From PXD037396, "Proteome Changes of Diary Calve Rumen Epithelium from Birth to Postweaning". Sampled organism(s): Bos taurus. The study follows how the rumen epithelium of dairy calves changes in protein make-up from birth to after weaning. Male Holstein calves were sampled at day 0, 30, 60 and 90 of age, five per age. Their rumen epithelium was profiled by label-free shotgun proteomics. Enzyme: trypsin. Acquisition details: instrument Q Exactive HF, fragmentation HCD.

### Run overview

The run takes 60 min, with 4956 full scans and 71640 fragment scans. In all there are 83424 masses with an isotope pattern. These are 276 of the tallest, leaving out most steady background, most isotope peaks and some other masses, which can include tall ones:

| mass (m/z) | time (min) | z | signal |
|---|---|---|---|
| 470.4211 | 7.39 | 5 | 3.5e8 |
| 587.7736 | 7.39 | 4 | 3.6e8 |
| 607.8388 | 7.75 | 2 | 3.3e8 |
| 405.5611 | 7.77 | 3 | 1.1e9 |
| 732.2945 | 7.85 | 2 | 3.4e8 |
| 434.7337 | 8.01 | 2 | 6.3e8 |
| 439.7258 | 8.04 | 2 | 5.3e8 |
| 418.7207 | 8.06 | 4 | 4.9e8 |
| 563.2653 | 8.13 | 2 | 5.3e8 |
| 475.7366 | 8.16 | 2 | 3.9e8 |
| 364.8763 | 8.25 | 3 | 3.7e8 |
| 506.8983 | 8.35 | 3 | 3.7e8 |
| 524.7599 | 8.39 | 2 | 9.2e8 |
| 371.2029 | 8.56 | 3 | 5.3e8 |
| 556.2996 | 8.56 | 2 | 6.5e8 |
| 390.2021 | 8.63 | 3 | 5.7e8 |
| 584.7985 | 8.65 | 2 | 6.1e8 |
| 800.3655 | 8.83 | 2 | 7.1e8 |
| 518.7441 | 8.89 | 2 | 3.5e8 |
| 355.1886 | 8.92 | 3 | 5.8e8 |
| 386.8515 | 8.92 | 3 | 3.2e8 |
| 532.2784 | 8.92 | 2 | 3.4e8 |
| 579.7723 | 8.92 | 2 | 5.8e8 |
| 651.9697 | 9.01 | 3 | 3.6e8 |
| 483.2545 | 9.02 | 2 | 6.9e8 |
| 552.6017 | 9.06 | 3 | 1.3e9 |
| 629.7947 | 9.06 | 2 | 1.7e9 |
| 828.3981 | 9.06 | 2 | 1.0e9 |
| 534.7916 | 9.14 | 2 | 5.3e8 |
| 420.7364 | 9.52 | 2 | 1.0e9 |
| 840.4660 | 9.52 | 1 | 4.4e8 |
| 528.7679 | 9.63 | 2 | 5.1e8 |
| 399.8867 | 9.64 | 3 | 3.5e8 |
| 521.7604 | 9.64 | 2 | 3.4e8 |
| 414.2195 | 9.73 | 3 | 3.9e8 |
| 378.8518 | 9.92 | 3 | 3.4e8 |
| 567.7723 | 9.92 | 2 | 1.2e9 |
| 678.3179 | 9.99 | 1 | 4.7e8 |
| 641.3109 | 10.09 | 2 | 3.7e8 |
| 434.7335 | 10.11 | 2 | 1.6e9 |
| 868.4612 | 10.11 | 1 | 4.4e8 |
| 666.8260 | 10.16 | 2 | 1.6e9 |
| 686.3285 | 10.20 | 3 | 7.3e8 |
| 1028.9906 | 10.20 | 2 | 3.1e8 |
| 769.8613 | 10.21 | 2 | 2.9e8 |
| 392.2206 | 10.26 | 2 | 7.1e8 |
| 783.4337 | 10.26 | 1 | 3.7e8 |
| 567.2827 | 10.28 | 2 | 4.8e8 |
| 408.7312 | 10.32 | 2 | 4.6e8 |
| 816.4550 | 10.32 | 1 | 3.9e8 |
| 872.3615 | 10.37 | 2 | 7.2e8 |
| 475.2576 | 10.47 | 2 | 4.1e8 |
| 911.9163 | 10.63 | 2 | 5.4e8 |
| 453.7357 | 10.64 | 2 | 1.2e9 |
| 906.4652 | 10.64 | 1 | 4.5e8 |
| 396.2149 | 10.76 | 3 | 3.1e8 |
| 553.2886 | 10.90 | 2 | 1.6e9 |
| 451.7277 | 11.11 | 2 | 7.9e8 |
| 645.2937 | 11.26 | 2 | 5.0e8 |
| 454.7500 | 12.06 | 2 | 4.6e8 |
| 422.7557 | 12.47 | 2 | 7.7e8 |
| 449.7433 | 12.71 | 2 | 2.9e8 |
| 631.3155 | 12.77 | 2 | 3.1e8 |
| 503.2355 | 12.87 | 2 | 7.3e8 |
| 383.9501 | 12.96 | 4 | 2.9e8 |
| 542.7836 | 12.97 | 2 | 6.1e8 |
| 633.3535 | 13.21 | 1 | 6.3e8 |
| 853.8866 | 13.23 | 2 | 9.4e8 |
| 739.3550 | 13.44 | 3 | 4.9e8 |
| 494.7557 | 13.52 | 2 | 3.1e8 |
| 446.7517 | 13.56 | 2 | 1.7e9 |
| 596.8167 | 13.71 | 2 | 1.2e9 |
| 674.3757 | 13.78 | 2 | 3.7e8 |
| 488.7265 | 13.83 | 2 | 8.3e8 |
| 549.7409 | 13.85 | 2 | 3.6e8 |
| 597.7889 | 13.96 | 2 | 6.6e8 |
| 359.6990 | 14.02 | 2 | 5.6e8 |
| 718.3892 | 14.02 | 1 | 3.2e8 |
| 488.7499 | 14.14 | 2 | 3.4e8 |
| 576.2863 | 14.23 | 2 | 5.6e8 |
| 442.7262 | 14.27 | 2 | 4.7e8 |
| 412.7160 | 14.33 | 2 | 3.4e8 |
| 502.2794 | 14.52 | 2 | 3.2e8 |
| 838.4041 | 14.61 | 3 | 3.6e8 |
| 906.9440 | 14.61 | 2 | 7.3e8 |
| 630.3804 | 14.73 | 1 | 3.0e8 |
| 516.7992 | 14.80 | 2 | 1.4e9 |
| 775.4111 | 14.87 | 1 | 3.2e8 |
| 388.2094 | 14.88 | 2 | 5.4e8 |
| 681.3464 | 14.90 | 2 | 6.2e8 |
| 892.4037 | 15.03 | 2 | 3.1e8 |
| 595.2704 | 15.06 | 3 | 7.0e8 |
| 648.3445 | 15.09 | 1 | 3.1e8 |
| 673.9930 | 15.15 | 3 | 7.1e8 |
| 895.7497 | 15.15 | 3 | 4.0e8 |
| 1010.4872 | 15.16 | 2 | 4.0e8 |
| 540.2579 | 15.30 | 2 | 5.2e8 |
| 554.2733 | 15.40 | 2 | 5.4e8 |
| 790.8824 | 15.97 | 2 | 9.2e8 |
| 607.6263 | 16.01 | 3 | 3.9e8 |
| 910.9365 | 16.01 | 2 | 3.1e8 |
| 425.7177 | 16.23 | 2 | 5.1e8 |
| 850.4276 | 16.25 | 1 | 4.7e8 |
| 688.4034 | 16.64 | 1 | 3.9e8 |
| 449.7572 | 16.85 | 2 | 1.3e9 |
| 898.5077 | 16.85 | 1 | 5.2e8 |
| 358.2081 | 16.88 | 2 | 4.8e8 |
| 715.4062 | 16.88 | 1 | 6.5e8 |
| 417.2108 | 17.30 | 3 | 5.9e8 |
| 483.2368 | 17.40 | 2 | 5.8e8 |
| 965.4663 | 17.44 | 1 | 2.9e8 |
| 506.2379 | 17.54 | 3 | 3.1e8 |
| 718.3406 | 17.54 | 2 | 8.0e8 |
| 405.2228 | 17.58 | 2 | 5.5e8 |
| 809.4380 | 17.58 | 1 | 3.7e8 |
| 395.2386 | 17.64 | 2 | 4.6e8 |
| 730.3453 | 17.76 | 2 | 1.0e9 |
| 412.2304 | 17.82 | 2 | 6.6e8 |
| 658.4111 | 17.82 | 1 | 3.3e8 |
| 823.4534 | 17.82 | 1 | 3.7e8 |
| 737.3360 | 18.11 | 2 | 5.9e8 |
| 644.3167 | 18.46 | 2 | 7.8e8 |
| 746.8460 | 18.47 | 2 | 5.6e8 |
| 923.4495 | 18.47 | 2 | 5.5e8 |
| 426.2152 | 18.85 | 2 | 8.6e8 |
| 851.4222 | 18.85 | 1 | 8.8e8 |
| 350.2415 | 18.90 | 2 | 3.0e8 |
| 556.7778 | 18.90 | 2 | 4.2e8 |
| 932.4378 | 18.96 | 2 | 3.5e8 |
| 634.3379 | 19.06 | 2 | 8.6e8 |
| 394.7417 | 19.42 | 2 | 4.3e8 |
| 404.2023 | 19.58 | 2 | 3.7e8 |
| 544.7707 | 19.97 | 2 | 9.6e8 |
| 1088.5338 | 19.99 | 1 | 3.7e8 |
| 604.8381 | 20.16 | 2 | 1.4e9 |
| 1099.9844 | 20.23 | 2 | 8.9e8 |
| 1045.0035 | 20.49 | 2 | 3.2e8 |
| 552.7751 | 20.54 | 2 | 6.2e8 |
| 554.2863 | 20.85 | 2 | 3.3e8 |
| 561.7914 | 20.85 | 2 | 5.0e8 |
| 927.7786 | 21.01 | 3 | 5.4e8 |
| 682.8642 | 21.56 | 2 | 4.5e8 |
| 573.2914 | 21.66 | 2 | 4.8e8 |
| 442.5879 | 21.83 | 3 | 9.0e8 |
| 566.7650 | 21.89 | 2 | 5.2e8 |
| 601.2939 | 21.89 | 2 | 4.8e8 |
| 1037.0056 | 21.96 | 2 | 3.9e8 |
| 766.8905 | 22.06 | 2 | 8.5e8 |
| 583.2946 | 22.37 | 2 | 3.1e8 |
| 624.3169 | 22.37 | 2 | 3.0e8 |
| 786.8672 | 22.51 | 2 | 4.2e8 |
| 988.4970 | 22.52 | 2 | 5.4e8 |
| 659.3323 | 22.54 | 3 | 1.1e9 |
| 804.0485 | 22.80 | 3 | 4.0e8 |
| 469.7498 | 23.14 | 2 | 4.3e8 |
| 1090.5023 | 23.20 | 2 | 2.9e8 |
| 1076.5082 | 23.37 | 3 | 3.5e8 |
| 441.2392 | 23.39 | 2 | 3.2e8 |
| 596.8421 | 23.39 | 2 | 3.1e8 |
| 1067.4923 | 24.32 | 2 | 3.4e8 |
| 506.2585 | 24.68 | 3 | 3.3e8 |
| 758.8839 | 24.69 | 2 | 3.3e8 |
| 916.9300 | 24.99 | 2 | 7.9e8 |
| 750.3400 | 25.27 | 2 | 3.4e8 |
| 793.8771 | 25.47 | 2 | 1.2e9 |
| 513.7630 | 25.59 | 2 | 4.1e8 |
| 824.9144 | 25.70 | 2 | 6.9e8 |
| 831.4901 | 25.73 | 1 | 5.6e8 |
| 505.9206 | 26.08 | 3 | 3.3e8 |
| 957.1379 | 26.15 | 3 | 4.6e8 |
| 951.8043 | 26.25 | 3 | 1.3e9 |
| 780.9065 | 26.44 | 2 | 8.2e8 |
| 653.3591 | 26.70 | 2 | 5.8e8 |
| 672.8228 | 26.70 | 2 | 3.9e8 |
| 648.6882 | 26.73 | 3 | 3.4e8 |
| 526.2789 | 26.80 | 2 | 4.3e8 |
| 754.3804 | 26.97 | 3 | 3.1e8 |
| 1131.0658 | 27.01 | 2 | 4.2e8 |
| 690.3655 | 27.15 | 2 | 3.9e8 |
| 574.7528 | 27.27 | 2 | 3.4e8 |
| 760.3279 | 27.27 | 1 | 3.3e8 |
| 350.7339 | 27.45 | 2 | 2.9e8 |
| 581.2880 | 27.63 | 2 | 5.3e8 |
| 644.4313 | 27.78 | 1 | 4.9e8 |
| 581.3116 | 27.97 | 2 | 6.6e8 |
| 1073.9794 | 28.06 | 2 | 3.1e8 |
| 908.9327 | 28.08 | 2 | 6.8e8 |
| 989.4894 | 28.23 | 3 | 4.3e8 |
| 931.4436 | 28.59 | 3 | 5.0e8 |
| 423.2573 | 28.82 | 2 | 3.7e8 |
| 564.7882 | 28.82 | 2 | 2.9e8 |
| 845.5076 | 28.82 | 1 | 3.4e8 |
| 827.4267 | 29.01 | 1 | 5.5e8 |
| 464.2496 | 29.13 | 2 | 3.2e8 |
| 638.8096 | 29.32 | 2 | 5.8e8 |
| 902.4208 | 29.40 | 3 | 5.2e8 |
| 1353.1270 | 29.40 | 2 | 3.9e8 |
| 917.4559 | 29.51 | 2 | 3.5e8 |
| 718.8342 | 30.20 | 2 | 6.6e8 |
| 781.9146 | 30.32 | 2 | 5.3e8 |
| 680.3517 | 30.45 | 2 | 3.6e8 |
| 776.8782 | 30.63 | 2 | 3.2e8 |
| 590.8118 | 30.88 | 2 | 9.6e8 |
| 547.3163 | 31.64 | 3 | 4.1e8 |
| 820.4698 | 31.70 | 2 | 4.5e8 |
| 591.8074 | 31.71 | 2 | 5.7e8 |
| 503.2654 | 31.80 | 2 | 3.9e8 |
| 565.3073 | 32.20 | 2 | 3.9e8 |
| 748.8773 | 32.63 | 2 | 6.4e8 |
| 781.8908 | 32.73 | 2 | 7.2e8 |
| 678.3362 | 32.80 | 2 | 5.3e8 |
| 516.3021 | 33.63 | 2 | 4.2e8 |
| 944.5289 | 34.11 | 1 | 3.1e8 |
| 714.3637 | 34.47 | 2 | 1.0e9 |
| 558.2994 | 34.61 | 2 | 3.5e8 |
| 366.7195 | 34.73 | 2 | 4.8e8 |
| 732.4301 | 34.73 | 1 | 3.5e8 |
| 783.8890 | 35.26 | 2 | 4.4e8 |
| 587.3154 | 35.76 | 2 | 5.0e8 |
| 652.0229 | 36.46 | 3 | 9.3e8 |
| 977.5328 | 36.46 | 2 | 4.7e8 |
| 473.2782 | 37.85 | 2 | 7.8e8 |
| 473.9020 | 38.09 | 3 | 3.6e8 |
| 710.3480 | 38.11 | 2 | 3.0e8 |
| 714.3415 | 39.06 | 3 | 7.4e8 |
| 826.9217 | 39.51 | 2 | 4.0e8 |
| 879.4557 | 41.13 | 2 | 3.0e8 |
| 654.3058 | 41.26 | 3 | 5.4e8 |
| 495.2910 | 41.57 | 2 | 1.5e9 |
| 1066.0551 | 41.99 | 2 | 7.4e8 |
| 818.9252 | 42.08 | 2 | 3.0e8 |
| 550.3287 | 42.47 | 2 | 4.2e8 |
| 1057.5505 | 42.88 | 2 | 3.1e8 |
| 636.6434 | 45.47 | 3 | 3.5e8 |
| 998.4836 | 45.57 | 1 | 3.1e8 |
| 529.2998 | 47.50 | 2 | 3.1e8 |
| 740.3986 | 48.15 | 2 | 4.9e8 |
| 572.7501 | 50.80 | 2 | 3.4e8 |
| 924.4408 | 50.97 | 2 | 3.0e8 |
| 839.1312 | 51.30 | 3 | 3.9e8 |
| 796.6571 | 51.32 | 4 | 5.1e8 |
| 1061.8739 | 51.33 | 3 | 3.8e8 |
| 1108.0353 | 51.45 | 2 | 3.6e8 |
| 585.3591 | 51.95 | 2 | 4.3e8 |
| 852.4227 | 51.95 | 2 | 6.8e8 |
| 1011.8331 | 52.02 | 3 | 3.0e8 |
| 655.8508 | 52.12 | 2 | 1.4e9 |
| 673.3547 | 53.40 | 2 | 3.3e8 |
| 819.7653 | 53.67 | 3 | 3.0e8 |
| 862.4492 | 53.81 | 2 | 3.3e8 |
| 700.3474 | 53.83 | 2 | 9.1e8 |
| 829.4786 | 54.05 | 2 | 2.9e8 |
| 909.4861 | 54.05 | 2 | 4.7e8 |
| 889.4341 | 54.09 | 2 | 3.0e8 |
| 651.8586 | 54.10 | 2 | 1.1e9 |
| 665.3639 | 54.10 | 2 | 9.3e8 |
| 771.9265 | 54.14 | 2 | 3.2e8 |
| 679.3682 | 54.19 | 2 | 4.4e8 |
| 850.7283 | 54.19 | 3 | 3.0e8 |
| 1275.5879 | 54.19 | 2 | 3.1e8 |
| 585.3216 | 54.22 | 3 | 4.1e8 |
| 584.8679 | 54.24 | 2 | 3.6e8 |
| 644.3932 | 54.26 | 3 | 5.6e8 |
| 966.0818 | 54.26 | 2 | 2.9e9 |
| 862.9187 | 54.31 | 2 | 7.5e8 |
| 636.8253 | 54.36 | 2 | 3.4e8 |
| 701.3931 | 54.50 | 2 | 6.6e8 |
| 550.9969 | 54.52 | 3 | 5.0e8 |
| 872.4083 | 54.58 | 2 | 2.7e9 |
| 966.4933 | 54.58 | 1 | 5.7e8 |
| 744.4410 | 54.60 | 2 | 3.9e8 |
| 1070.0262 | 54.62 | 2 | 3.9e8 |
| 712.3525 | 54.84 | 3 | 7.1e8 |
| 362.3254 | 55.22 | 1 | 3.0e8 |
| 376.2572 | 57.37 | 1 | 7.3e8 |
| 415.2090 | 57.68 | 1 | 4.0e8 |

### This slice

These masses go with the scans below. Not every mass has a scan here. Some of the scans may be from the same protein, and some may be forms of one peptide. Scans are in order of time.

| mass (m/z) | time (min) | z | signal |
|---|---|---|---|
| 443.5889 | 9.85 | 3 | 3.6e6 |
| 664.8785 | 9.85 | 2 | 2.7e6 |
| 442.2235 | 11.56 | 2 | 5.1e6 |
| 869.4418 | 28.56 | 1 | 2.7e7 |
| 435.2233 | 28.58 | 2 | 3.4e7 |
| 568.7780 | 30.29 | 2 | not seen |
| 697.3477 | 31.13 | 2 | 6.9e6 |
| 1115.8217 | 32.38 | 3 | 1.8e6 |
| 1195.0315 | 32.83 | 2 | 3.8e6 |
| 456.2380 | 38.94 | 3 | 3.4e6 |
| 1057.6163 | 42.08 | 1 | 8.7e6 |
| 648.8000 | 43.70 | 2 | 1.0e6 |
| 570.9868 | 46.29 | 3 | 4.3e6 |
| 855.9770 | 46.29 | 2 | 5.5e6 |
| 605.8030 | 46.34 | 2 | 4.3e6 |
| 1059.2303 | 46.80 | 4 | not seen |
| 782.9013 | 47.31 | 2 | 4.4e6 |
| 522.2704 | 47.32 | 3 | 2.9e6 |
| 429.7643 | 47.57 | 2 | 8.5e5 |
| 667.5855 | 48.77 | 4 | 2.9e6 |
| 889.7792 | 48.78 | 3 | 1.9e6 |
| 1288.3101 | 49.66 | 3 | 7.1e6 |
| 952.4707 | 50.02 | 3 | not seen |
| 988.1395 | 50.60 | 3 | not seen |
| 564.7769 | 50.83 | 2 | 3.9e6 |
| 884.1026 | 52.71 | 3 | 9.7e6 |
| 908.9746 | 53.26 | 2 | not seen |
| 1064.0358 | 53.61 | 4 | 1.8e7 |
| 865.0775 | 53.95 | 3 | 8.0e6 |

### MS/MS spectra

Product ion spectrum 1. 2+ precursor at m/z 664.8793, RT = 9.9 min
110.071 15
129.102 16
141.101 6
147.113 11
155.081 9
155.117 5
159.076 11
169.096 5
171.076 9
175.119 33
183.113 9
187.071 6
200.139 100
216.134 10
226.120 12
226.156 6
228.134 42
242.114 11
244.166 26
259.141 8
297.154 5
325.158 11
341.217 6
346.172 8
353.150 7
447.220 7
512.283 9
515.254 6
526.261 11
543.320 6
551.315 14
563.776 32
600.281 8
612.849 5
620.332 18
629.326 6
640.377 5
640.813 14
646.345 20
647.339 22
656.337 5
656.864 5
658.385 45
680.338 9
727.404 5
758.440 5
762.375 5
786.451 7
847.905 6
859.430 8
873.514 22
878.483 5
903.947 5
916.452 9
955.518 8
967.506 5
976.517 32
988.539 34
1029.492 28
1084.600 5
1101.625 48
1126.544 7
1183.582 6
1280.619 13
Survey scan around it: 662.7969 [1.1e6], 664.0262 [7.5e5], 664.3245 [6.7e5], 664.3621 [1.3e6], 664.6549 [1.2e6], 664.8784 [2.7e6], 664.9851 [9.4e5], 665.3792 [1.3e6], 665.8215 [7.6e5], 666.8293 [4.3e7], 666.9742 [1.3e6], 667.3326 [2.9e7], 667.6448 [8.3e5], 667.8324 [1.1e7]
Peak identities: 147.113 y(1), 658.385 y(6), 873.514 y(8), 988.539 y(9), 1101.625 y(10), 551.315 y(10)^2, 228.134 b(2), 341.217 b(3), 129.102 y(1)-18, 543.320 y(5)-18, 640.377 y(6)-18, 1084.600 y(10)-17, 200.139 a(2), 512.283 int PTANK
Top hit: NILDSKPTANKK (probable, 90%)
From: Coronin (CORO1C, A0AAA9SY31)

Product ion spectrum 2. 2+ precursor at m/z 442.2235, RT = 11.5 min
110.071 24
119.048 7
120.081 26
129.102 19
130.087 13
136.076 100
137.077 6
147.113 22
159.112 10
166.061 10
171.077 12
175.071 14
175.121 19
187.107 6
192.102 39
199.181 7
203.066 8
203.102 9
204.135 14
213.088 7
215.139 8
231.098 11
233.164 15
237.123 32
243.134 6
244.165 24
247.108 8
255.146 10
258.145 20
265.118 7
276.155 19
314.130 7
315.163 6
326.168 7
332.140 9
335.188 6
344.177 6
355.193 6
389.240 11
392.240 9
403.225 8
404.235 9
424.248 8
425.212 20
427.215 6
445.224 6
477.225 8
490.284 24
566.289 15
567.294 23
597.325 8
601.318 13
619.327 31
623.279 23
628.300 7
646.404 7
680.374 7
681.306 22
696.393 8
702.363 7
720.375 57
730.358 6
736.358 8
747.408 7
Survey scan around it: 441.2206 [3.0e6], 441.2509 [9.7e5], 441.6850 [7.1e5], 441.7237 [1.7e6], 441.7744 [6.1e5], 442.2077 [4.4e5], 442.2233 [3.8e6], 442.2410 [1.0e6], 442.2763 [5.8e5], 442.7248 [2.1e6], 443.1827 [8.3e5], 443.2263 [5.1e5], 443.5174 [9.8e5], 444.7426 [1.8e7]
Peak identities: 147.113 y(1), 276.155 y(2), 389.240 y(3), 490.284 y(4), 619.327 y(5), 720.375 y(6), 265.118 b(2), 129.102 y(1)-18, 130.087 y(1)-17, 258.145 y(2)-18, 601.318 y(5)-18, 702.363 y(6)-18, 247.108 b(2)-18, 237.123 a(2), 136.076 imm Y
Top hit: YTETLEK (confident, 99%)
From: Interleukin-1 (IL36A, A0AAA9TVE5)

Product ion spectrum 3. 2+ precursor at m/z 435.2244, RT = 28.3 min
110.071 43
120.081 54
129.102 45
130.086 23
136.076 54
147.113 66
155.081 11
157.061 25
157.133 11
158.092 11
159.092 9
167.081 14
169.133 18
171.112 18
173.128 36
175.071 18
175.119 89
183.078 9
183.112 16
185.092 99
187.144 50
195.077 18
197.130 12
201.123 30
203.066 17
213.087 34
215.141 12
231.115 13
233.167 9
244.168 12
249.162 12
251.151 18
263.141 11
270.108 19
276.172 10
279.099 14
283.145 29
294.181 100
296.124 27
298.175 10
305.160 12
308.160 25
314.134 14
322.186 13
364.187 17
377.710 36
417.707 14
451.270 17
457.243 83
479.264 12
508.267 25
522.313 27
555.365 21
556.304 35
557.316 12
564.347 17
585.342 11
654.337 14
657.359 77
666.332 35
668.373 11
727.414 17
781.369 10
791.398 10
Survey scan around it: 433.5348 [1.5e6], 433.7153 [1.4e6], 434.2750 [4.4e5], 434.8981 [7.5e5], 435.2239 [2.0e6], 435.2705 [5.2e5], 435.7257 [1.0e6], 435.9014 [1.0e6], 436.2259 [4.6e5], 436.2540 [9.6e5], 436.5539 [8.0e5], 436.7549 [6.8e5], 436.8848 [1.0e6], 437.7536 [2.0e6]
Peak identities: 147.113 y(1), 294.181 y(2), 457.243 y(3), 657.359 y(5), 377.710 y(6)^2, 213.087 b(2), 314.134 b(3), 129.102 y(1)-18, 130.086 y(1)-17, 276.172 y(2)-18, 195.077 b(2)-18, 296.124 b(3)-18, 185.092 a(2), 173.128 int TV-28, 183.112 int TV-18, 201.123 int TV, 263.141 int VY, 298.175 int PTV, 364.187 int TVY, 120.081 imm F, 136.076 imm Y
Top hit: DPTVYFK (confident, 99%)
From: Calreticulin (CALR, P52193)

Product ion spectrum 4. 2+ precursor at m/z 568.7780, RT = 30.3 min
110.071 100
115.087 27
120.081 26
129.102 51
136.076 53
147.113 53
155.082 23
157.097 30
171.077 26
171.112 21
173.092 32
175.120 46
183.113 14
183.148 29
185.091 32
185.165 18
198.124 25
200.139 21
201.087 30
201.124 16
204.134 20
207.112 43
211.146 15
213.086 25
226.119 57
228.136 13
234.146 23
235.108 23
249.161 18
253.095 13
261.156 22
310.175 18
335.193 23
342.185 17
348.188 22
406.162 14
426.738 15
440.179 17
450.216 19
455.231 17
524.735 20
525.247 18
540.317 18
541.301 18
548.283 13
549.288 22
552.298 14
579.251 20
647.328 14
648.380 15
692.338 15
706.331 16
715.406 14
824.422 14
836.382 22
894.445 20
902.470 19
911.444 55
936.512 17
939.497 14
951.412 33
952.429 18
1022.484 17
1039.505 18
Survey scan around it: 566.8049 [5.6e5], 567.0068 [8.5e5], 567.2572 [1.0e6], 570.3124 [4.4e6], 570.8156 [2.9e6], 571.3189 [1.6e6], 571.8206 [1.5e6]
Peak identities: 147.113 y(1), 234.146 y(2), 335.193 y(3), 450.216 y(4), 549.288 y(5), 824.422 y(7), 911.444 y(8), 1039.505 y(9), 226.119 b(2), 129.102 y(1)-18, 1022.484 y(9)-17, 198.124 a(2), 120.081 imm F
Top hit: PQSFQVDTSK (confident, 99%)
From: Filamin A (FLNA, F1N169)

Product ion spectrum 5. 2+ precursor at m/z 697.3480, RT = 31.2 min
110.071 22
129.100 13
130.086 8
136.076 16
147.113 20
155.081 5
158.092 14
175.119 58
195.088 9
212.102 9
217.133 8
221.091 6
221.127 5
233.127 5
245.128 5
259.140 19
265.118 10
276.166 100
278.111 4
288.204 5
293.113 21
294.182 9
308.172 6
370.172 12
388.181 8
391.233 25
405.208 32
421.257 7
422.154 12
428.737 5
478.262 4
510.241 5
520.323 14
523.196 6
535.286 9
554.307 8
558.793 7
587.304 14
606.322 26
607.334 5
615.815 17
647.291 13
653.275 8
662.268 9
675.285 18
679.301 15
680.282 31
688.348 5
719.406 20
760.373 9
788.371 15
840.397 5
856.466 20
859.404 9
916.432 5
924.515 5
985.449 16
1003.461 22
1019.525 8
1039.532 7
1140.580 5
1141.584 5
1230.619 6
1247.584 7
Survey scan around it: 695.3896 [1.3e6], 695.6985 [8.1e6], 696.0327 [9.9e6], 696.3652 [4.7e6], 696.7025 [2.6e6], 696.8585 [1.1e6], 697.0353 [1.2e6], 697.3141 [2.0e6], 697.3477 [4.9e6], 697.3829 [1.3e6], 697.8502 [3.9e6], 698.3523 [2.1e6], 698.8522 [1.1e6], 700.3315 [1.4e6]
Peak identities: 147.113 y(1), 294.182 y(2), 391.233 y(3), 478.262 y(4), 535.286 y(5), 606.322 y(6), 719.406 y(7), 856.466 y(8), 428.737 y(8)^2, 1019.525 y(9), 558.793 y(10)^2, 587.304 y(11)^2, 1230.619 y(12), 615.815 y(12)^2, 221.091 b(2), 278.111 b(3), 675.285 b(6), 788.371 b(7), 859.404 b(8), 916.432 b(9), 1003.461 b(10), 1247.584 b(12), 129.100 y(1)-18, 130.086 y(1)-17, 985.449 b(10)-18, 647.291 a(6), 760.373 a(7), 688.348 parent-18^2, 155.081 int GP, 212.102 int GGP, 217.133 int PF-28, 245.128 int PF, 110.071 imm H, 136.076 imm Y
Top hit: YGGPYHIAGSPFK (confident, 99%)
From: Filamin A (FLNA, F1N169)

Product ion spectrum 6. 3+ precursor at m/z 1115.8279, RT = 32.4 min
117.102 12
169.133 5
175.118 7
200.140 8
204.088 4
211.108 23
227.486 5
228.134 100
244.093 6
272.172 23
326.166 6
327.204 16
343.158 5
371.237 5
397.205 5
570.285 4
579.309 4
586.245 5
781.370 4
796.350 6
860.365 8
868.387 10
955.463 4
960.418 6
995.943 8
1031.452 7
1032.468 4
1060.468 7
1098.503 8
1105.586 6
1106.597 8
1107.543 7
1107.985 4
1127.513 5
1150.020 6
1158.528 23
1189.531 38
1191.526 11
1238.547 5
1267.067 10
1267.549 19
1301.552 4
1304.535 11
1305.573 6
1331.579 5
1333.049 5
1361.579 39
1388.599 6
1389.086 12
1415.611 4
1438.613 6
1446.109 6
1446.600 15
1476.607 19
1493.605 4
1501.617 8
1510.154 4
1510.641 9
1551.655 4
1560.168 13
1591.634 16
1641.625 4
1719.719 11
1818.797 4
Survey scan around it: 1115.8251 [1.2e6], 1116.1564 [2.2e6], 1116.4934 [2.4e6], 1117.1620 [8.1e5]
Peak identities: 175.118 y(1), 272.172 y(2), 371.237 y(3), 781.370 y(6), 868.387 y(7), 1031.452 y(8), 1189.531 y(10), 1304.535 y(11), 1361.579 y(12), 228.134 b(2), 327.204 b(3), 570.285 b(5), 211.108 b(2)-17, 796.350 b(7)-17, 1510.641 b(14)-17, 200.140 a(2), 244.093 int QD, 343.158 int VQD, 397.205 int PVEA
Top hit: VQVQDNEGC[+57.0215]PVEATVKDNGN[+0.9840]GTYSC[+57.0215]SYVPR isolated at M+1 (probable, 90%)
From: Filamin A (FLNA, F1N169)

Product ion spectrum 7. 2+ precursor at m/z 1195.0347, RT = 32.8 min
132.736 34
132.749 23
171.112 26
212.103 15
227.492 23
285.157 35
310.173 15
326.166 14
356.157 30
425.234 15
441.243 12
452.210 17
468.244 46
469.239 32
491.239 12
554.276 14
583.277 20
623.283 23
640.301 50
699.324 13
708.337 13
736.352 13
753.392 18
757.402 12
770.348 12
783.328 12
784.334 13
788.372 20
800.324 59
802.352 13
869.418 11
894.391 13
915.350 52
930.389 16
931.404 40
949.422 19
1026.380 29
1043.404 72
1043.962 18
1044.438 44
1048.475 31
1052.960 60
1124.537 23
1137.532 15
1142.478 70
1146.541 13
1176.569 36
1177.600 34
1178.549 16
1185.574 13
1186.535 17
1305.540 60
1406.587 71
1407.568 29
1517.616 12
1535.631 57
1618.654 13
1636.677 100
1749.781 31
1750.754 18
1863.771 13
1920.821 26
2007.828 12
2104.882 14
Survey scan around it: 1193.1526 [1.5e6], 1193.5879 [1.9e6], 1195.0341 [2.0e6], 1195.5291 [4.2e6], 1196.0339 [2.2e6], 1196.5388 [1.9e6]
Peak identities: 310.173 y(2), 468.244 y(4), 583.277 y(5), 800.324 y(7), 915.350 y(8), 1043.404 y(9), 1142.478 y(10), 1305.540 y(11), 1406.587 y(12), 1535.631 y(13), 1636.677 y(14), 1920.821 y(17), 1052.960 y(19)^2, 171.112 b(2), 285.157 b(3), 469.239 b(5), 640.301 b(7), 753.392 b(8), 1749.781 b(16), 1026.380 y(9)-17, 1517.616 y(13)-18, 1618.654 y(14)-18, 1043.962 y(19)-18^2, 1044.438 y(19)-17^2, 452.210 b(5)-17, 623.283 b(7)-17, 736.352 b(8)-17, 441.243 a(5), 212.103 int NP, 356.157 int NPSG
Top hit: VANPSGNLTETYVQDC[+57.0215]GDGTYK (confident, 99%)
From: Filamin A (FLNA, F1N169)

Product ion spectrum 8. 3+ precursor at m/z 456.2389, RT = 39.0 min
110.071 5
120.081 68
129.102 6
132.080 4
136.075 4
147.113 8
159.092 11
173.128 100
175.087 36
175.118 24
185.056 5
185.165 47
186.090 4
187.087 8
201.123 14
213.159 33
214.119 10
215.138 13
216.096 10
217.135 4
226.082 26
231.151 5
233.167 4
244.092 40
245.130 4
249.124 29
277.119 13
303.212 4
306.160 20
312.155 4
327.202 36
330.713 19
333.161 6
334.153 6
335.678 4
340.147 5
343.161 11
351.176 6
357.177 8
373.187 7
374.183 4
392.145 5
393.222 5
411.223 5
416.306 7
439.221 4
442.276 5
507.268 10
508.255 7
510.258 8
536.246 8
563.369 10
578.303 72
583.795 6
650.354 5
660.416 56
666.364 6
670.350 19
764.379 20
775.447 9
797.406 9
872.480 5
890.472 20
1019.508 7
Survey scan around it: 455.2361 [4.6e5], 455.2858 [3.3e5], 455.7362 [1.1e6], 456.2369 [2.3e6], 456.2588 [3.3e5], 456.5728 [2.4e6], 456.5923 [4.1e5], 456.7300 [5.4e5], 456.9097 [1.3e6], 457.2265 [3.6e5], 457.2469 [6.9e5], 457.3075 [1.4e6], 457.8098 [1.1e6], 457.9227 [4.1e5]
Peak identities: 175.118 y(1), 303.212 y(2), 416.306 y(3), 563.369 y(4), 660.416 y(5), 330.713 y(5)^2, 775.447 y(6), 890.472 y(7), 1019.508 y(8), 510.258 y(8)^2, 583.795 y(9)^2, 201.123 b(2), 872.480 y(7)-18, 173.128 a(2), 392.145 int FED, 120.081 imm F
Top hit: TVFEDDPFLKR (confident, 99%)
From: UDP-glucuronosyltransferase (UGT1A1, A7YWD3)
Further peaks fit a co-eluting peptide: FWANFAR (2+, m/z 456.23): 334.153 b(2), 393.222 y(3), 507.268 y(4), 578.303 y(5), 764.379 y(6)

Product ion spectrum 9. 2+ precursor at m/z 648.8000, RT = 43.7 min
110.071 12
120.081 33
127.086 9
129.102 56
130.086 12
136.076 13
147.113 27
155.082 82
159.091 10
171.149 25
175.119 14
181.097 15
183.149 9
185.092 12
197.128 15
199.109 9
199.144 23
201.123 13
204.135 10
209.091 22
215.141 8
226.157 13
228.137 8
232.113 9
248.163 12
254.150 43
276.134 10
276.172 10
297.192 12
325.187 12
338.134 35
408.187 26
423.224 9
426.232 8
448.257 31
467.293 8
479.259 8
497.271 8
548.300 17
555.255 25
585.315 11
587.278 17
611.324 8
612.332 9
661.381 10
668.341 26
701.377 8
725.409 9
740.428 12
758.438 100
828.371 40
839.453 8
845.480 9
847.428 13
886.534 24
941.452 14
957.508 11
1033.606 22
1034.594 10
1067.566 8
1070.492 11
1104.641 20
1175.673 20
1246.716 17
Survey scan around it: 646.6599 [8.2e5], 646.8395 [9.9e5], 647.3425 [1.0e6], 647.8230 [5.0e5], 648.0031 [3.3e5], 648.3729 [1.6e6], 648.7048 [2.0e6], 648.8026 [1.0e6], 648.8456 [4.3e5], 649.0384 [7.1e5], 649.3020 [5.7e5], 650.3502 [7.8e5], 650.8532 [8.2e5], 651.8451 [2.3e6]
Peak identities: 147.113 y(1), 248.163 y(2), 408.187 y(3), 555.255 y(4), 668.341 y(5), 828.371 y(6), 941.452 y(7), 1070.492 y(8), 129.102 y(1)-18, 130.086 y(1)-17, 209.091 b(2)-18, 338.134 b(3)-18, 199.109 a(2), 120.081 imm F
Top hit: EPELC[+57.0215]LFC[+57.0215]TK (confident, 99%)
From: Interleukin-1 (IL36A, A0AAA9TVE5)

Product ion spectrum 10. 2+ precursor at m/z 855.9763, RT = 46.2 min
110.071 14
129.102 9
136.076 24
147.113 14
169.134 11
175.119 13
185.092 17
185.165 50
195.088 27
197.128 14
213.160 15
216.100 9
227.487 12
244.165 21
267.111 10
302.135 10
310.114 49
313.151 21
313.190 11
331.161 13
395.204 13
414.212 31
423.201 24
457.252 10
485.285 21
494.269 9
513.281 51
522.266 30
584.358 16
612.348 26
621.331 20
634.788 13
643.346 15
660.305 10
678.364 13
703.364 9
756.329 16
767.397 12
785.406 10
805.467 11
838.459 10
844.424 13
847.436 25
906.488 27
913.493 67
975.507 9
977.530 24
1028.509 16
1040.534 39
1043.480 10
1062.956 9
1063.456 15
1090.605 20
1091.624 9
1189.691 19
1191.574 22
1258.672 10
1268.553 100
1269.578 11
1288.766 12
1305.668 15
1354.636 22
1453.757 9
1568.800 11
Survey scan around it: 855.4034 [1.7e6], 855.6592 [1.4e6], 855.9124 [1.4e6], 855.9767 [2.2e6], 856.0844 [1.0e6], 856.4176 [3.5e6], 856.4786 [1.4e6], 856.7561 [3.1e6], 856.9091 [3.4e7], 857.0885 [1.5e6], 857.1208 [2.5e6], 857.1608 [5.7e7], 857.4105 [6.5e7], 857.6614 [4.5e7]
Peak identities: 147.113 y(1), 906.488 y(8), 977.530 y(9), 1090.605 y(10), 1189.691 y(11), 1288.766 y(12), 195.088 b(2), 310.114 b(3), 423.201 b(4), 522.266 b(5), 621.331 b(6), 805.467 b(8), 129.102 y(1)-18, 395.204 a(4), 494.269 a(5), 110.071 imm H, 136.076 imm Y
Top hit: GHDIVVLAPDASIYIK (confident, 99%)
From: UDP-glucuronosyltransferase (UGT1A1, A7YWD3)

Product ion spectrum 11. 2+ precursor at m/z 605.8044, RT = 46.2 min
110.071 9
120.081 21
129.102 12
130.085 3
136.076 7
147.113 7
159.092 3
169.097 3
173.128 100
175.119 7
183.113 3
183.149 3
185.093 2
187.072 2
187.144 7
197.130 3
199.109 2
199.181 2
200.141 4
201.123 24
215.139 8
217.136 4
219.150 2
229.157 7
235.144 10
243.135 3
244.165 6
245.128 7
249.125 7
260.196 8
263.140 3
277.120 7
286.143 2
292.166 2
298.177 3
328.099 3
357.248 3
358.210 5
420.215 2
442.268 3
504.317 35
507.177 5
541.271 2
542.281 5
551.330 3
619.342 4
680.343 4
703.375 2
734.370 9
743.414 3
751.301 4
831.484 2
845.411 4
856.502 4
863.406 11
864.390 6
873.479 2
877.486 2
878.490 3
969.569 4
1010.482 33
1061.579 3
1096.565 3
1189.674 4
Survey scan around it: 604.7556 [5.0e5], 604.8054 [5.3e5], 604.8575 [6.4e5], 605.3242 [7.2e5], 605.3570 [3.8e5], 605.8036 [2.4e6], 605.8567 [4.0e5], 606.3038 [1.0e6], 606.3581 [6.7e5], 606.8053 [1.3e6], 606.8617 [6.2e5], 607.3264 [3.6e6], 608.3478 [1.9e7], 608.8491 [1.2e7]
Against scan 8, this peptide measures about 156.10 Da lighter. The peaks in common include that scan's b(2). Shifted by that mass: that scan's y(2) to 147.113 (y(1) here), y(5) to 504.317 (y(4) here), y(6) to 619.342 (y(5) here), y(7) to 734.370 (y(6) here), y(8) to 863.406 (y(7) here).
Peak identities: 147.113 y(1), 260.196 y(2), 504.317 y(4), 619.342 y(5), 734.370 y(6), 863.406 y(7), 1010.482 y(8), 201.123 b(2), 129.102 y(1)-18, 130.085 y(1)-17, 183.113 b(2)-18, 173.128 a(2), 245.128 int PF, 249.125 int FE-28, 277.120 int FE, 358.210 int PFL, 120.081 imm F
Top hit: TVFEDDPFLK (confident, 99%)
From: UDP-glucuronosyltransferase (UGT1A1, A7YWD3)

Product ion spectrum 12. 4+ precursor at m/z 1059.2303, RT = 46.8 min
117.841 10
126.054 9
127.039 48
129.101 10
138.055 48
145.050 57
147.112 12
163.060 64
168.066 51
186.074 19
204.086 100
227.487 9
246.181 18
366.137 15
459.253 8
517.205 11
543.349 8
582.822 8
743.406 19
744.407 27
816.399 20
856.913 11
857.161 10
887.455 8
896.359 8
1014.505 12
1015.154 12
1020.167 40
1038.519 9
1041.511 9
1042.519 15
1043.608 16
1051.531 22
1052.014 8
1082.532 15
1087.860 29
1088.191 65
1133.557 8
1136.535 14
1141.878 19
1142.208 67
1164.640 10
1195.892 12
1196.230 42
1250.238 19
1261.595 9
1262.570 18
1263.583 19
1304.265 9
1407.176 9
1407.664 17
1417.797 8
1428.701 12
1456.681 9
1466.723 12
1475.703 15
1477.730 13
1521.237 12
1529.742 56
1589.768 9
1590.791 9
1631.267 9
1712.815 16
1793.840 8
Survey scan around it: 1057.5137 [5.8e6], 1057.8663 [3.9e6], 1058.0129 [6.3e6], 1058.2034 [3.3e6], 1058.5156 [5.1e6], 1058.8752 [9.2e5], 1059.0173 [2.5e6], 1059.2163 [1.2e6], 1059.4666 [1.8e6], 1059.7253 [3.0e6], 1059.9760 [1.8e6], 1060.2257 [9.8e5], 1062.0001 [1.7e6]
Peak identities: 147.112 y(1), 246.181 y(2), 896.359 b(7), 517.205 b(8)^2, 1052.014 b(17)^2, 129.101 y(1)-18, 138.055 ox HexNAc fragment, 168.066 ox HexNAc-2H2O, 186.074 ox HexNAc-H2O, 204.086 ox HexNAc, 366.137 ox HexHexNAc, 1020.167 Y1^3, 1087.860 Y2^3, 1141.878 Y3^3, 1195.892 Y4^3, 1529.742 Y1^2, 1631.267 Y2^2, 1088.191 Y2^3 M+1, 1142.208 Y3^3 M+1, 1196.230 Y4^3 M+1
Top hit: C[+57.0215]KDDEFTHLYTLIVRPN[+1378.4757]NTYEVK (probable, 90%)
From: Calreticulin (CALR, P52193)

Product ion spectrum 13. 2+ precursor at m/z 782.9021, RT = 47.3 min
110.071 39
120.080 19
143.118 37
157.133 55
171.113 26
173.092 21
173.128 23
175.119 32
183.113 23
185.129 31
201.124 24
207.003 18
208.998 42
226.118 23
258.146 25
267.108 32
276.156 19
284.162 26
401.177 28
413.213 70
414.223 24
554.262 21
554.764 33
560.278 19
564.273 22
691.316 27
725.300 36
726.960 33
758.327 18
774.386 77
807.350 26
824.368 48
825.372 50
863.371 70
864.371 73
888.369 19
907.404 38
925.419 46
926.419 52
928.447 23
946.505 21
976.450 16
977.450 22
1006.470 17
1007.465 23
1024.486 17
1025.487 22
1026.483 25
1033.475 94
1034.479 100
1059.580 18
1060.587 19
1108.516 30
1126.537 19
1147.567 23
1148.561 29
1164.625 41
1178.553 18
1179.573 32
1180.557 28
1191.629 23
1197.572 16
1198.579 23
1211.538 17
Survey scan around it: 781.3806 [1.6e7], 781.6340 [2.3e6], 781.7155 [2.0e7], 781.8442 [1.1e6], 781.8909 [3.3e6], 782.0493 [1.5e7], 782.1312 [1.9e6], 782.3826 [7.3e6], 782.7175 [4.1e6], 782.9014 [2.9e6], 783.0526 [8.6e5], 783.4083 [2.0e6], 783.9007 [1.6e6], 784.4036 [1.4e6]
Peak identities: 175.119 y(1), 1164.625 y(10), 401.177 b(3), 774.386 parent-17^2, 120.080 imm F
Top hit: REDLEETFISLGR (possible, 60%)
From: UDP-glucuronosyltransferase (UGT1A1, A7YWD3), if the peptide is right
Further peaks fit a co-eluting peptide: ALC[+57.0215]NHEVTVTAIGIGDMFHEK (3+, m/z 781.39): 185.129 b(2), 276.156 y(2), 413.213 y(3), 725.300 b(6), 824.368 b(7), 863.371 y(7), 925.419 b(8), 976.450 y(8), 1024.486 b(9), 1033.475 y(9)

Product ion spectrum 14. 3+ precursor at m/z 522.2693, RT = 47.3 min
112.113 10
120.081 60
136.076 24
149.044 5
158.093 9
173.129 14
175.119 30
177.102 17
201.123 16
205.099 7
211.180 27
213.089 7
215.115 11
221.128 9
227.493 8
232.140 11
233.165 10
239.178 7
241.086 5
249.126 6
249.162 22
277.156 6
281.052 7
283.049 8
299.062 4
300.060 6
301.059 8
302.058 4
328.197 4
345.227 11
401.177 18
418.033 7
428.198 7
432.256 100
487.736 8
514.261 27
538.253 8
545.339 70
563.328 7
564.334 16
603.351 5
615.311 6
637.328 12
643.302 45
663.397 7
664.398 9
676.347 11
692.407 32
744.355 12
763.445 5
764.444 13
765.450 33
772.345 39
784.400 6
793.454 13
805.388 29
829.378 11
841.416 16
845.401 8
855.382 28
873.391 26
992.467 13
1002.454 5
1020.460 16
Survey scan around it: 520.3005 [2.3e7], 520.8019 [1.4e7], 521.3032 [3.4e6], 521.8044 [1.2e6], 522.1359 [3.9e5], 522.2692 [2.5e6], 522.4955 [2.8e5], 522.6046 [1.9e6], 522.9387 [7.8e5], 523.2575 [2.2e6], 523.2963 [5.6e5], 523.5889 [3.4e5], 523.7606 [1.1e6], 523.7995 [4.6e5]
Peak identities: 175.119 y(1), 232.140 y(2), 345.227 y(3), 432.256 y(4), 545.339 y(5), 692.407 y(6), 793.454 y(7), 401.177 b(3), 514.261 b(4), 643.302 b(5), 772.345 b(6), 873.391 b(7), 1020.460 b(8), 158.093 y(1)-17, 215.115 y(2)-17, 328.197 y(3)-17, 855.382 b(7)-18, 428.198 b(7)-18^2, 1002.454 b(8)-18, 615.311 a(5), 744.355 a(6), 845.401 a(7), 992.467 a(8), 173.129 int IS-28, 201.123 int IS, 120.081 imm F
Top hit: REDLEETFISLGR (confident, 99%)
From: UDP-glucuronosyltransferase (UGT1A1, A7YWD3)

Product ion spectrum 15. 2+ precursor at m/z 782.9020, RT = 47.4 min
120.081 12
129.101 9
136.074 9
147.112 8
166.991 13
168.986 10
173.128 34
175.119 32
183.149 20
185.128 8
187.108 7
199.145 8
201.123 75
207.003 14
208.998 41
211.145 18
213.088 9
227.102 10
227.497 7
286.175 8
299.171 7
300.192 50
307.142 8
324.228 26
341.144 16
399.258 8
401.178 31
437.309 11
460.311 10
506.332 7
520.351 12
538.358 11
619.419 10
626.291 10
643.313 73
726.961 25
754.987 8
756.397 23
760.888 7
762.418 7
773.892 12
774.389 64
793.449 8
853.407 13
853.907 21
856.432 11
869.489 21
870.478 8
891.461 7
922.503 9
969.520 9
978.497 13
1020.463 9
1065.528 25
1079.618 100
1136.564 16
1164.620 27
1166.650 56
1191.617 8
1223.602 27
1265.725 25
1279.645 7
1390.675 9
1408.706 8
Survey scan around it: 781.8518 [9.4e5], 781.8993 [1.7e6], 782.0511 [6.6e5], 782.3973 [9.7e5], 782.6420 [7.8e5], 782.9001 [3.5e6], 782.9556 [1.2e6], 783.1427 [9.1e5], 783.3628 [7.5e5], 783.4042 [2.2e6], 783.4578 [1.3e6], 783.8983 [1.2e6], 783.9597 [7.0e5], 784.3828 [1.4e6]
The same neutral mass as scan 14, in a different charge state and at about the same time. Shared peaks include that scan's b(3), b(5), b(8), y(1) and y(7).
Peak identities: 175.119 y(1), 793.449 y(7), 922.503 y(8), 1164.620 y(10), 1279.645 y(11), 1408.706 y(12), 401.178 b(3), 643.313 b(5), 1020.463 b(8), 1390.675 b(12), 773.892 parent-18^2, 774.389 parent-17^2, 120.081 imm F
Top hit: REDLEETFISLGR (confident, 99%)
From: UDP-glucuronosyltransferase (UGT1A1, A7YWD3)
Further peaks fit a co-eluting peptide: SIVVSPILIPENQR (2+, m/z 782.96): 201.123 b(2), 300.192 b(3), 399.258 b(4), 756.397 y(6), 869.489 y(7), 1079.618 y(9), 1166.650 y(10), 1265.725 y(11)

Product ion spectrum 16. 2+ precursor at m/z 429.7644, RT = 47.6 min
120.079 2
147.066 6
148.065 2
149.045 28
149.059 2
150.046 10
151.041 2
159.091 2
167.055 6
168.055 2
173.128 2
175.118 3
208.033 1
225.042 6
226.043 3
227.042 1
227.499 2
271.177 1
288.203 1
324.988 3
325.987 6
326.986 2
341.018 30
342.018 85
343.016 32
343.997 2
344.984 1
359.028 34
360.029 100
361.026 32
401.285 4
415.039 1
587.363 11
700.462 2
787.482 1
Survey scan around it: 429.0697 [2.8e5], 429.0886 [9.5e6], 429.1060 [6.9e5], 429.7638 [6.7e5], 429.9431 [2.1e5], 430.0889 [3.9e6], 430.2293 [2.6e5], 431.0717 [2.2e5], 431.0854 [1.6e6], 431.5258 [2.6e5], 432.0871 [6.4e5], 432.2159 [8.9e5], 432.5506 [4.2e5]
Peak identities: 175.118 y(1), 288.203 y(2), 401.285 y(3), 587.363 y(4), 787.482 y(6), 271.177 y(2)-17, 159.091 imm W
Top hit: ASIWLLR (probable, 90%)
From: a variant or close relative of UDP-glucuronosyltransferase (UGT1A1, A7YWD3)

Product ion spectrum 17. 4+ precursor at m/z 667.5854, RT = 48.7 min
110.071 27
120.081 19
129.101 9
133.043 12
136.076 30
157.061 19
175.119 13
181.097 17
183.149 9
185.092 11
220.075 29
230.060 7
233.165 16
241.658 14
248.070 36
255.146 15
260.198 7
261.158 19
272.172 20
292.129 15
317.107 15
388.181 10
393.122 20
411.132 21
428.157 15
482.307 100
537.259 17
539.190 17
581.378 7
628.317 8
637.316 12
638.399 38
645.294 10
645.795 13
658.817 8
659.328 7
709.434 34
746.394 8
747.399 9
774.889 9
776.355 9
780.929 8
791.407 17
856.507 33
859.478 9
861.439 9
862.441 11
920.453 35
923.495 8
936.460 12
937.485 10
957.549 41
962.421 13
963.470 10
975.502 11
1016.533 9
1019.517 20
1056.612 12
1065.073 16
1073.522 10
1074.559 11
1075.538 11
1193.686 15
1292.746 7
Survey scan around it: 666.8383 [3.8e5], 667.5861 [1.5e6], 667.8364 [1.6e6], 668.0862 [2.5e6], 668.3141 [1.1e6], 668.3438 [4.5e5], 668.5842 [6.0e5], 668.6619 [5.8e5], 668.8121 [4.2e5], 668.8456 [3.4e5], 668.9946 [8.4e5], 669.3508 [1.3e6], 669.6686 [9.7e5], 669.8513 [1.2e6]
Peak identities: 175.119 y(1), 272.172 y(2), 482.307 y(4), 241.658 y(4)^2, 581.378 y(5), 638.399 y(6), 709.434 y(7), 856.507 y(8), 957.549 y(9), 1056.612 y(10), 1193.686 y(11), 1292.746 y(12), 780.929 y(14)^2, 923.495 y(17)^2, 1016.533 y(19)^2, 1065.073 y(20)^2, 248.070 b(2), 411.132 b(3), 539.190 b(4), 255.146 y(2)-17, 230.060 b(2)-18, 393.122 b(3)-18, 133.043 a(1), 220.075 a(2), 185.092 int PS, 292.129 int YQ, 110.071 imm H, 120.081 imm F, 136.076 imm Y
Top hit: C[+57.0215]SYQPSVEGVHMVHVTFAGVPIPR (confident, 99%)
From: Filamin A (FLNA, F1N169)

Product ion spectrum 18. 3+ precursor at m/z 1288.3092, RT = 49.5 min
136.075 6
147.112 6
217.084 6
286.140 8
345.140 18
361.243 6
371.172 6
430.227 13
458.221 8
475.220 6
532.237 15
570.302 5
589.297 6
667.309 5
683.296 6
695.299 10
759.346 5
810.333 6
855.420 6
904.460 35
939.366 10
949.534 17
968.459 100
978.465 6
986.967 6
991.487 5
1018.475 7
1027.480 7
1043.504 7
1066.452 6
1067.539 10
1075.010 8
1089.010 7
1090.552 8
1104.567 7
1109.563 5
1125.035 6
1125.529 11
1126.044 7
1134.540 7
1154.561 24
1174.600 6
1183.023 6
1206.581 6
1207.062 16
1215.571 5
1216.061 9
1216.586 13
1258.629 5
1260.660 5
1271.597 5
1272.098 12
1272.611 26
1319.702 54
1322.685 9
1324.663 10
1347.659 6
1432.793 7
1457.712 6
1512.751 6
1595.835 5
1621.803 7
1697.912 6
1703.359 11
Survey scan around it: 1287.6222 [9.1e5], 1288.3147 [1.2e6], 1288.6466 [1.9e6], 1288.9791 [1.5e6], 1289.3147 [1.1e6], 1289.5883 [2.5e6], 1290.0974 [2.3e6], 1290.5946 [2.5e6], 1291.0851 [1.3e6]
Peak identities: 147.112 y(1), 361.243 y(3), 949.534 y(9), 1109.563 y(10), 1319.702 y(12), 1432.793 y(13), 1595.835 y(14), 217.084 b(2), 345.140 b(4), 458.221 b(5), 991.487 b(10), 1104.567 b(11), 1347.659 b(13), 1215.571 b(23)^2, 1272.098 b(24)^2, 1018.475 b(20)-17^2, 1075.010 b(21)-17^2, 1125.035 b(22)-18^2, 1125.529 b(22)-17^2, 1206.581 b(23)-18^2, 1207.062 b(23)-17^2, 430.227 a(5), 371.172 int PLC[+57.0215], 589.297 int PGAYTV, 136.075 imm Y
Top hit: SEAGLPAEVHIQDHGDGTHTITYIPLC[+57.0215]PGAYTVTIK isolated at M+1 (possible, 60%)
From: Filamin A (FLNA, F1N169), if the peptide is right

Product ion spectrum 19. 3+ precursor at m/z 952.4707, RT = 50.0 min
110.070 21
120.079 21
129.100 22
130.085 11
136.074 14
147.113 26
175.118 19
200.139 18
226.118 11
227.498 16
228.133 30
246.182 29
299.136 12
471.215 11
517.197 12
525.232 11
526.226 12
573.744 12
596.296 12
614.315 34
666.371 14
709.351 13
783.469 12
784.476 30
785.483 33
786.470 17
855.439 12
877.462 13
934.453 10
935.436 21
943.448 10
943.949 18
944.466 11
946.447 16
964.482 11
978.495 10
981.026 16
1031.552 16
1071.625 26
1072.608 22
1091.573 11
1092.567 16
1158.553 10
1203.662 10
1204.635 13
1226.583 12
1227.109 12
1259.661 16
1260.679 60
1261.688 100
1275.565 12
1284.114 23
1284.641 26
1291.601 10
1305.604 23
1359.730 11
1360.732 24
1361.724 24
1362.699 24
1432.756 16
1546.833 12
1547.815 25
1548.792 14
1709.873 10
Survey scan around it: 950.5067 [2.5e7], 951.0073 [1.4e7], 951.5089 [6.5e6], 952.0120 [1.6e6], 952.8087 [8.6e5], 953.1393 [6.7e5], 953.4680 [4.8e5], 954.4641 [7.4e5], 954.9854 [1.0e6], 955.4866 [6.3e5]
Peak identities: 147.113 y(1), 246.182 y(2), 964.482 y(8), 1546.833 y(13), 1284.114 y(21)^2, 517.197 b(8)^2, 573.744 b(9)^2, 1305.604 b(21)^2, 129.100 y(1)-18, 130.085 y(1)-17, 946.447 y(8)-18, 110.070 imm H, 120.079 imm F, 136.074 imm Y
Top hit: C[+57.0215]KDDEFTHLYTLIVRPNNTYEVK (probable, 90%)
From: Calreticulin (CALR, P52193)

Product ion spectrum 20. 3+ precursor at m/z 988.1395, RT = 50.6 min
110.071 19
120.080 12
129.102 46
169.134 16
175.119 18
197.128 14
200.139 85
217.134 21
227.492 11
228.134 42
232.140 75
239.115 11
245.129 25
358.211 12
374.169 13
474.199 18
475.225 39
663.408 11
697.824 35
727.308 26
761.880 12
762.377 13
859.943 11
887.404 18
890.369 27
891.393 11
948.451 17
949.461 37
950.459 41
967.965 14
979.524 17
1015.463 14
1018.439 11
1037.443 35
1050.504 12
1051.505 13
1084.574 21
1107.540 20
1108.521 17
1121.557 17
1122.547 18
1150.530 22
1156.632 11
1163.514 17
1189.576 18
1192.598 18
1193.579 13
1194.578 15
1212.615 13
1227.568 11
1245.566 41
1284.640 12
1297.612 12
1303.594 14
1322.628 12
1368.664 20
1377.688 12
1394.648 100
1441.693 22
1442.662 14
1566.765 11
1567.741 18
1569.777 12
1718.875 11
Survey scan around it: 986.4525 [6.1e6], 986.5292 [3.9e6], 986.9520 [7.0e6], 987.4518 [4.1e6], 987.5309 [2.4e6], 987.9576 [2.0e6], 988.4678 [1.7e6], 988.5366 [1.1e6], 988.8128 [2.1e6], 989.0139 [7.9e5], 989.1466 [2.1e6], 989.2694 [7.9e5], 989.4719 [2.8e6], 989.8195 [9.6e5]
Peak identities: 175.119 y(1), 232.140 y(2), 228.134 b(2), 474.199 b(4), 887.404 b(7), 1015.463 b(8), 1245.566 b(10), 1441.693 b(12), 1569.777 b(13), 1394.648 b(23)^2, 1018.439 y(8)-18, 1227.568 b(10)-18, 200.139 a(2), 358.211 int PFL, 110.071 imm H, 120.080 imm F
Top hit: NIMDLYHQTEPVKPFLFYHDQNGR (probable, 90%)
From: Interleukin-1 (IL36A, A0AAA9TVE5)

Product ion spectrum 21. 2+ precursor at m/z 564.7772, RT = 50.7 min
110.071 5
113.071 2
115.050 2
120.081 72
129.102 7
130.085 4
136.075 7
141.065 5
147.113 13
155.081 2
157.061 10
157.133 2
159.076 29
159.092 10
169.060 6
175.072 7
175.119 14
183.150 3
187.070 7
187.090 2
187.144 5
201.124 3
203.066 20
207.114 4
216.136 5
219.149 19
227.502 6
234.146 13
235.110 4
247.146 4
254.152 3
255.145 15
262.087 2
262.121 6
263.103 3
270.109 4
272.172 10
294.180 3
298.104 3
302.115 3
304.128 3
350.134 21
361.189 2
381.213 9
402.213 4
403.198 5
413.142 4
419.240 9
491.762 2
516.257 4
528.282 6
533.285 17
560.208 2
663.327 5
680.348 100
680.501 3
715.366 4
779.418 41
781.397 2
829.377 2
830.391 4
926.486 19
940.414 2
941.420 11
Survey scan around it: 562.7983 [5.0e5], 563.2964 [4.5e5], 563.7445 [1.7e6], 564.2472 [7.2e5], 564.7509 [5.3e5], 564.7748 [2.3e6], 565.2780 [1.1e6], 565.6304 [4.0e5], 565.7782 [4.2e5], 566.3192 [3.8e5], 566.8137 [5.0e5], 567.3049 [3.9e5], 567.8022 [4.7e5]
Peak identities: 175.119 y(1), 272.172 y(2), 419.240 y(3), 533.285 y(4), 680.348 y(5), 779.418 y(6), 926.486 y(7), 203.066 b(2), 350.134 b(3), 255.145 y(2)-17, 402.213 y(3)-17, 516.257 y(4)-17, 663.327 y(5)-17, 175.072 a(2), 219.149 int FV-28, 247.146 int FV, 262.121 int FN, 263.103 int DF, 361.189 int VFN, 120.081 imm F
Top hit: SDFVFNFPR (confident, 99%)
From: UDP-glucuronosyltransferase (UGT1A1, A7YWD3)

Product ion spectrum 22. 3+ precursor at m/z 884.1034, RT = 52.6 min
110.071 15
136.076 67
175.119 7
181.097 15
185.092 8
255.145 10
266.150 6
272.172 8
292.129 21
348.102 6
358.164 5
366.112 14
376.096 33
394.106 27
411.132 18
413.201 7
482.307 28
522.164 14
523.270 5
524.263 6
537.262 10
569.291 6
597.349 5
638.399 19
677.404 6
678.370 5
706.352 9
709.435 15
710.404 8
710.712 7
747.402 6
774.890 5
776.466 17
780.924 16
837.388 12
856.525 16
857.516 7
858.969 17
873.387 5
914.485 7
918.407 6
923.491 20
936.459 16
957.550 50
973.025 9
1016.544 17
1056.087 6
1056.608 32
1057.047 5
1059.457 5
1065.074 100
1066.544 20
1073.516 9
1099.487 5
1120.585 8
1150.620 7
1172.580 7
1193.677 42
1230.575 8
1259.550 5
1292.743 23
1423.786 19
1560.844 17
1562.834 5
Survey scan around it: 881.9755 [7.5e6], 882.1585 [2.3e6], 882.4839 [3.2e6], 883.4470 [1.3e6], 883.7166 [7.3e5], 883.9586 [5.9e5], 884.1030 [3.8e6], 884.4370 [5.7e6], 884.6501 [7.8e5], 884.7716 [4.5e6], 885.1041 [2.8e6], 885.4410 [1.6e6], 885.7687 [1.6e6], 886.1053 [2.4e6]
Relative to scan 17, this peptide measures about 17.02 Da lighter. The peaks in common include that scan's y(7), y(9), y(11), y(12), y(14)^2, y(17)^2, y(19)^2 and y(20)^2. Shifted by that mass: scan 17's b(3) to 394.106, b(4) to 522.164.
Peak identities: 175.119 y(1), 272.172 y(2), 482.307 y(4), 638.399 y(6), 709.435 y(7), 957.550 y(9), 1193.677 y(11), 1292.743 y(12), 1423.786 y(13), 1560.844 y(14), 780.924 y(14)^2, 858.969 y(16)^2, 923.491 y(17)^2, 973.025 y(18)^2, 1016.544 y(19)^2, 1065.074 y(20)^2, 394.106 b(3), 522.164 b(4), 255.145 y(2)-17, 914.485 y(17)-18^2, 1120.585 y(21)-17^2, 376.096 b(3)-18, 366.112 a(3), 185.092 int PS, 292.129 int YQ, 413.201 int PSVE, 569.291 int PSVEGV, 110.071 imm H, 136.076 imm Y
Top hit: C[+39.9949]SYQPSVEGVHMVHVTFAGVPIPR (likely, 70%)
From: Filamin A (FLNA, F1N169), if the peptide is right

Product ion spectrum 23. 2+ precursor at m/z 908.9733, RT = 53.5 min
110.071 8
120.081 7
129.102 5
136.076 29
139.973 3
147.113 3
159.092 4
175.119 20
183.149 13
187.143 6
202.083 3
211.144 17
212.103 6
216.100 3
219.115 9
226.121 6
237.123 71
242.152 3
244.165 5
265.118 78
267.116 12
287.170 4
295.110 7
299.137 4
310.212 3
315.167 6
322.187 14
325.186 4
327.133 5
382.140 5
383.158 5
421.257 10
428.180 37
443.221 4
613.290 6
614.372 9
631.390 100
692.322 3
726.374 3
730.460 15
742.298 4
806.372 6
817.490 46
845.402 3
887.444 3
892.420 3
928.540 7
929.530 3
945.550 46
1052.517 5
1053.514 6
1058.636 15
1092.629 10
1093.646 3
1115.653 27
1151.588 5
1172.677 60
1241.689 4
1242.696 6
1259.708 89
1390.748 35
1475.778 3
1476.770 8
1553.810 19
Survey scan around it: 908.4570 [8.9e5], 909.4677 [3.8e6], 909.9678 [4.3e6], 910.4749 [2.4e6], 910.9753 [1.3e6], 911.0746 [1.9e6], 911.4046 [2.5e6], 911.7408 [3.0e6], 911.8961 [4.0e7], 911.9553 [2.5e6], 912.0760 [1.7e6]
Peak identities: 147.113 y(1), 1052.517 y(10), 1151.588 y(11), 1475.778 y(14), 211.144 b(2), 129.102 y(1)-18, 287.170 y(3)-18, 887.444 y(9)-18, 183.149 a(2), 120.081 imm F, 1053.514 y(10) M+1
Top hit: PIMPNIVFVGGINC[+57.0215]ASK (possible, 55%)
From: UDP-glucuronosyltransferase (UGT1A1, A7YWD3), if the peptide is right

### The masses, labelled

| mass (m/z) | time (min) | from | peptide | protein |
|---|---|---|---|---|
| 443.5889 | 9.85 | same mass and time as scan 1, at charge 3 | NILDSKPTANKK | CORO1C |
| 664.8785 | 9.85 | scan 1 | NILDSKPTANKK | CORO1C |
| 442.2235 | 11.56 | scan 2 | YTETLEK | IL36A |
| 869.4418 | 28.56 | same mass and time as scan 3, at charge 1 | DPTVYFK | CALR |
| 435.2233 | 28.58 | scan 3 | DPTVYFK | CALR |
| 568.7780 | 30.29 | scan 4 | PQSFQVDTSK | FLNA |
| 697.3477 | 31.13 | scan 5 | YGGPYHIAGSPFK | FLNA |
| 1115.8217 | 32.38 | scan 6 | VQVQDNEGC[+57.0215]PVEATVKDNGN[+0.9840]GTYSC[+57.0215]SYVPR isolated at M+1 | FLNA |
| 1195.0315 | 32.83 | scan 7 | VANPSGNLTETYVQDC[+57.0215]GDGTYK | FLNA |
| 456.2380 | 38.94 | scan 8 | TVFEDDPFLKR | UGT1A1 |
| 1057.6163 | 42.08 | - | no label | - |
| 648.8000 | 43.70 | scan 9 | EPELC[+57.0215]LFC[+57.0215]TK | IL36A |
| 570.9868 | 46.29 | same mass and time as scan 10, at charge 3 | GHDIVVLAPDASIYIK | UGT1A1 |
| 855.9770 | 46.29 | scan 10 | GHDIVVLAPDASIYIK | UGT1A1 |
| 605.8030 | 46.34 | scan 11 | TVFEDDPFLK | UGT1A1 |
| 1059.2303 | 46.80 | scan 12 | C[+57.0215]KDDEFTHLYTLIVRPN[+1378.4757]NTYEVK | CALR |
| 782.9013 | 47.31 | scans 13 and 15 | REDLEETFISLGR | UGT1A1 |
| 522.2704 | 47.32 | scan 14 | REDLEETFISLGR | UGT1A1 |
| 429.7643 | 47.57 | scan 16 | ASIWLLR | a variant or close relative of UGT1A1 |
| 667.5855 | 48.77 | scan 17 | C[+57.0215]SYQPSVEGVHMVHVTFAGVPIPR | FLNA |
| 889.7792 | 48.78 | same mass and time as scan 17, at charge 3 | C[+57.0215]SYQPSVEGVHMVHVTFAGVPIPR | FLNA |
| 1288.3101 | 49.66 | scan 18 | SEAGLPAEVHIQDHGDGTHTITYIPLC[+57.0215]PGAYTVTIK isolated at M+1 (uncertain) | FLNA, if the peptide is right |
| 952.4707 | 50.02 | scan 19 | C[+57.0215]KDDEFTHLYTLIVRPNNTYEVK | CALR |
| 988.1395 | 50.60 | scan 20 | NIMDLYHQTEPVKPFLFYHDQNGR | IL36A |
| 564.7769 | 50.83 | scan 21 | SDFVFNFPR | UGT1A1 |
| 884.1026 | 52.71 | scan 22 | C[+39.9949]SYQPSVEGVHMVHVTFAGVPIPR (uncertain) | FLNA, if the peptide is right |
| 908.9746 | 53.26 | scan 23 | PIMPNIVFVGGINC[+57.0215]ASK (uncertain) | UGT1A1, if the peptide is right |
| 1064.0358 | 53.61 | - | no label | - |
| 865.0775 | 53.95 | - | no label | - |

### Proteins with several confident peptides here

- Scans 2, 9 and 20: 3 peptides of Interleukin-1 (IL36A, A0AAA9TVE5). These scans cover residues 70-76, 88-97 and 110-133 of its 178 residues.
- Scans 3, 12 and 19: 2 peptides of Calreticulin (CALR, P52193). These scans cover residues 18-24 and 163-185 of its 417 residues.
- Scans 4, 5, 6, 7 and 17: 5 peptides of Filamin A (FLNA, F1N169). These scans cover residues 444-467, 709-738, 1297-1318, 1468-1477 and 2501-2513 of its 2647 residues. Scans 18 and 22 may belong here too.
- Scans 8, 10, 11, 14, 15, 16 and 21: 6 peptides of UDP-glucuronosyltransferase (UGT1A1, A7YWD3) or of its close relatives. Scans 13 and 23 may belong here too.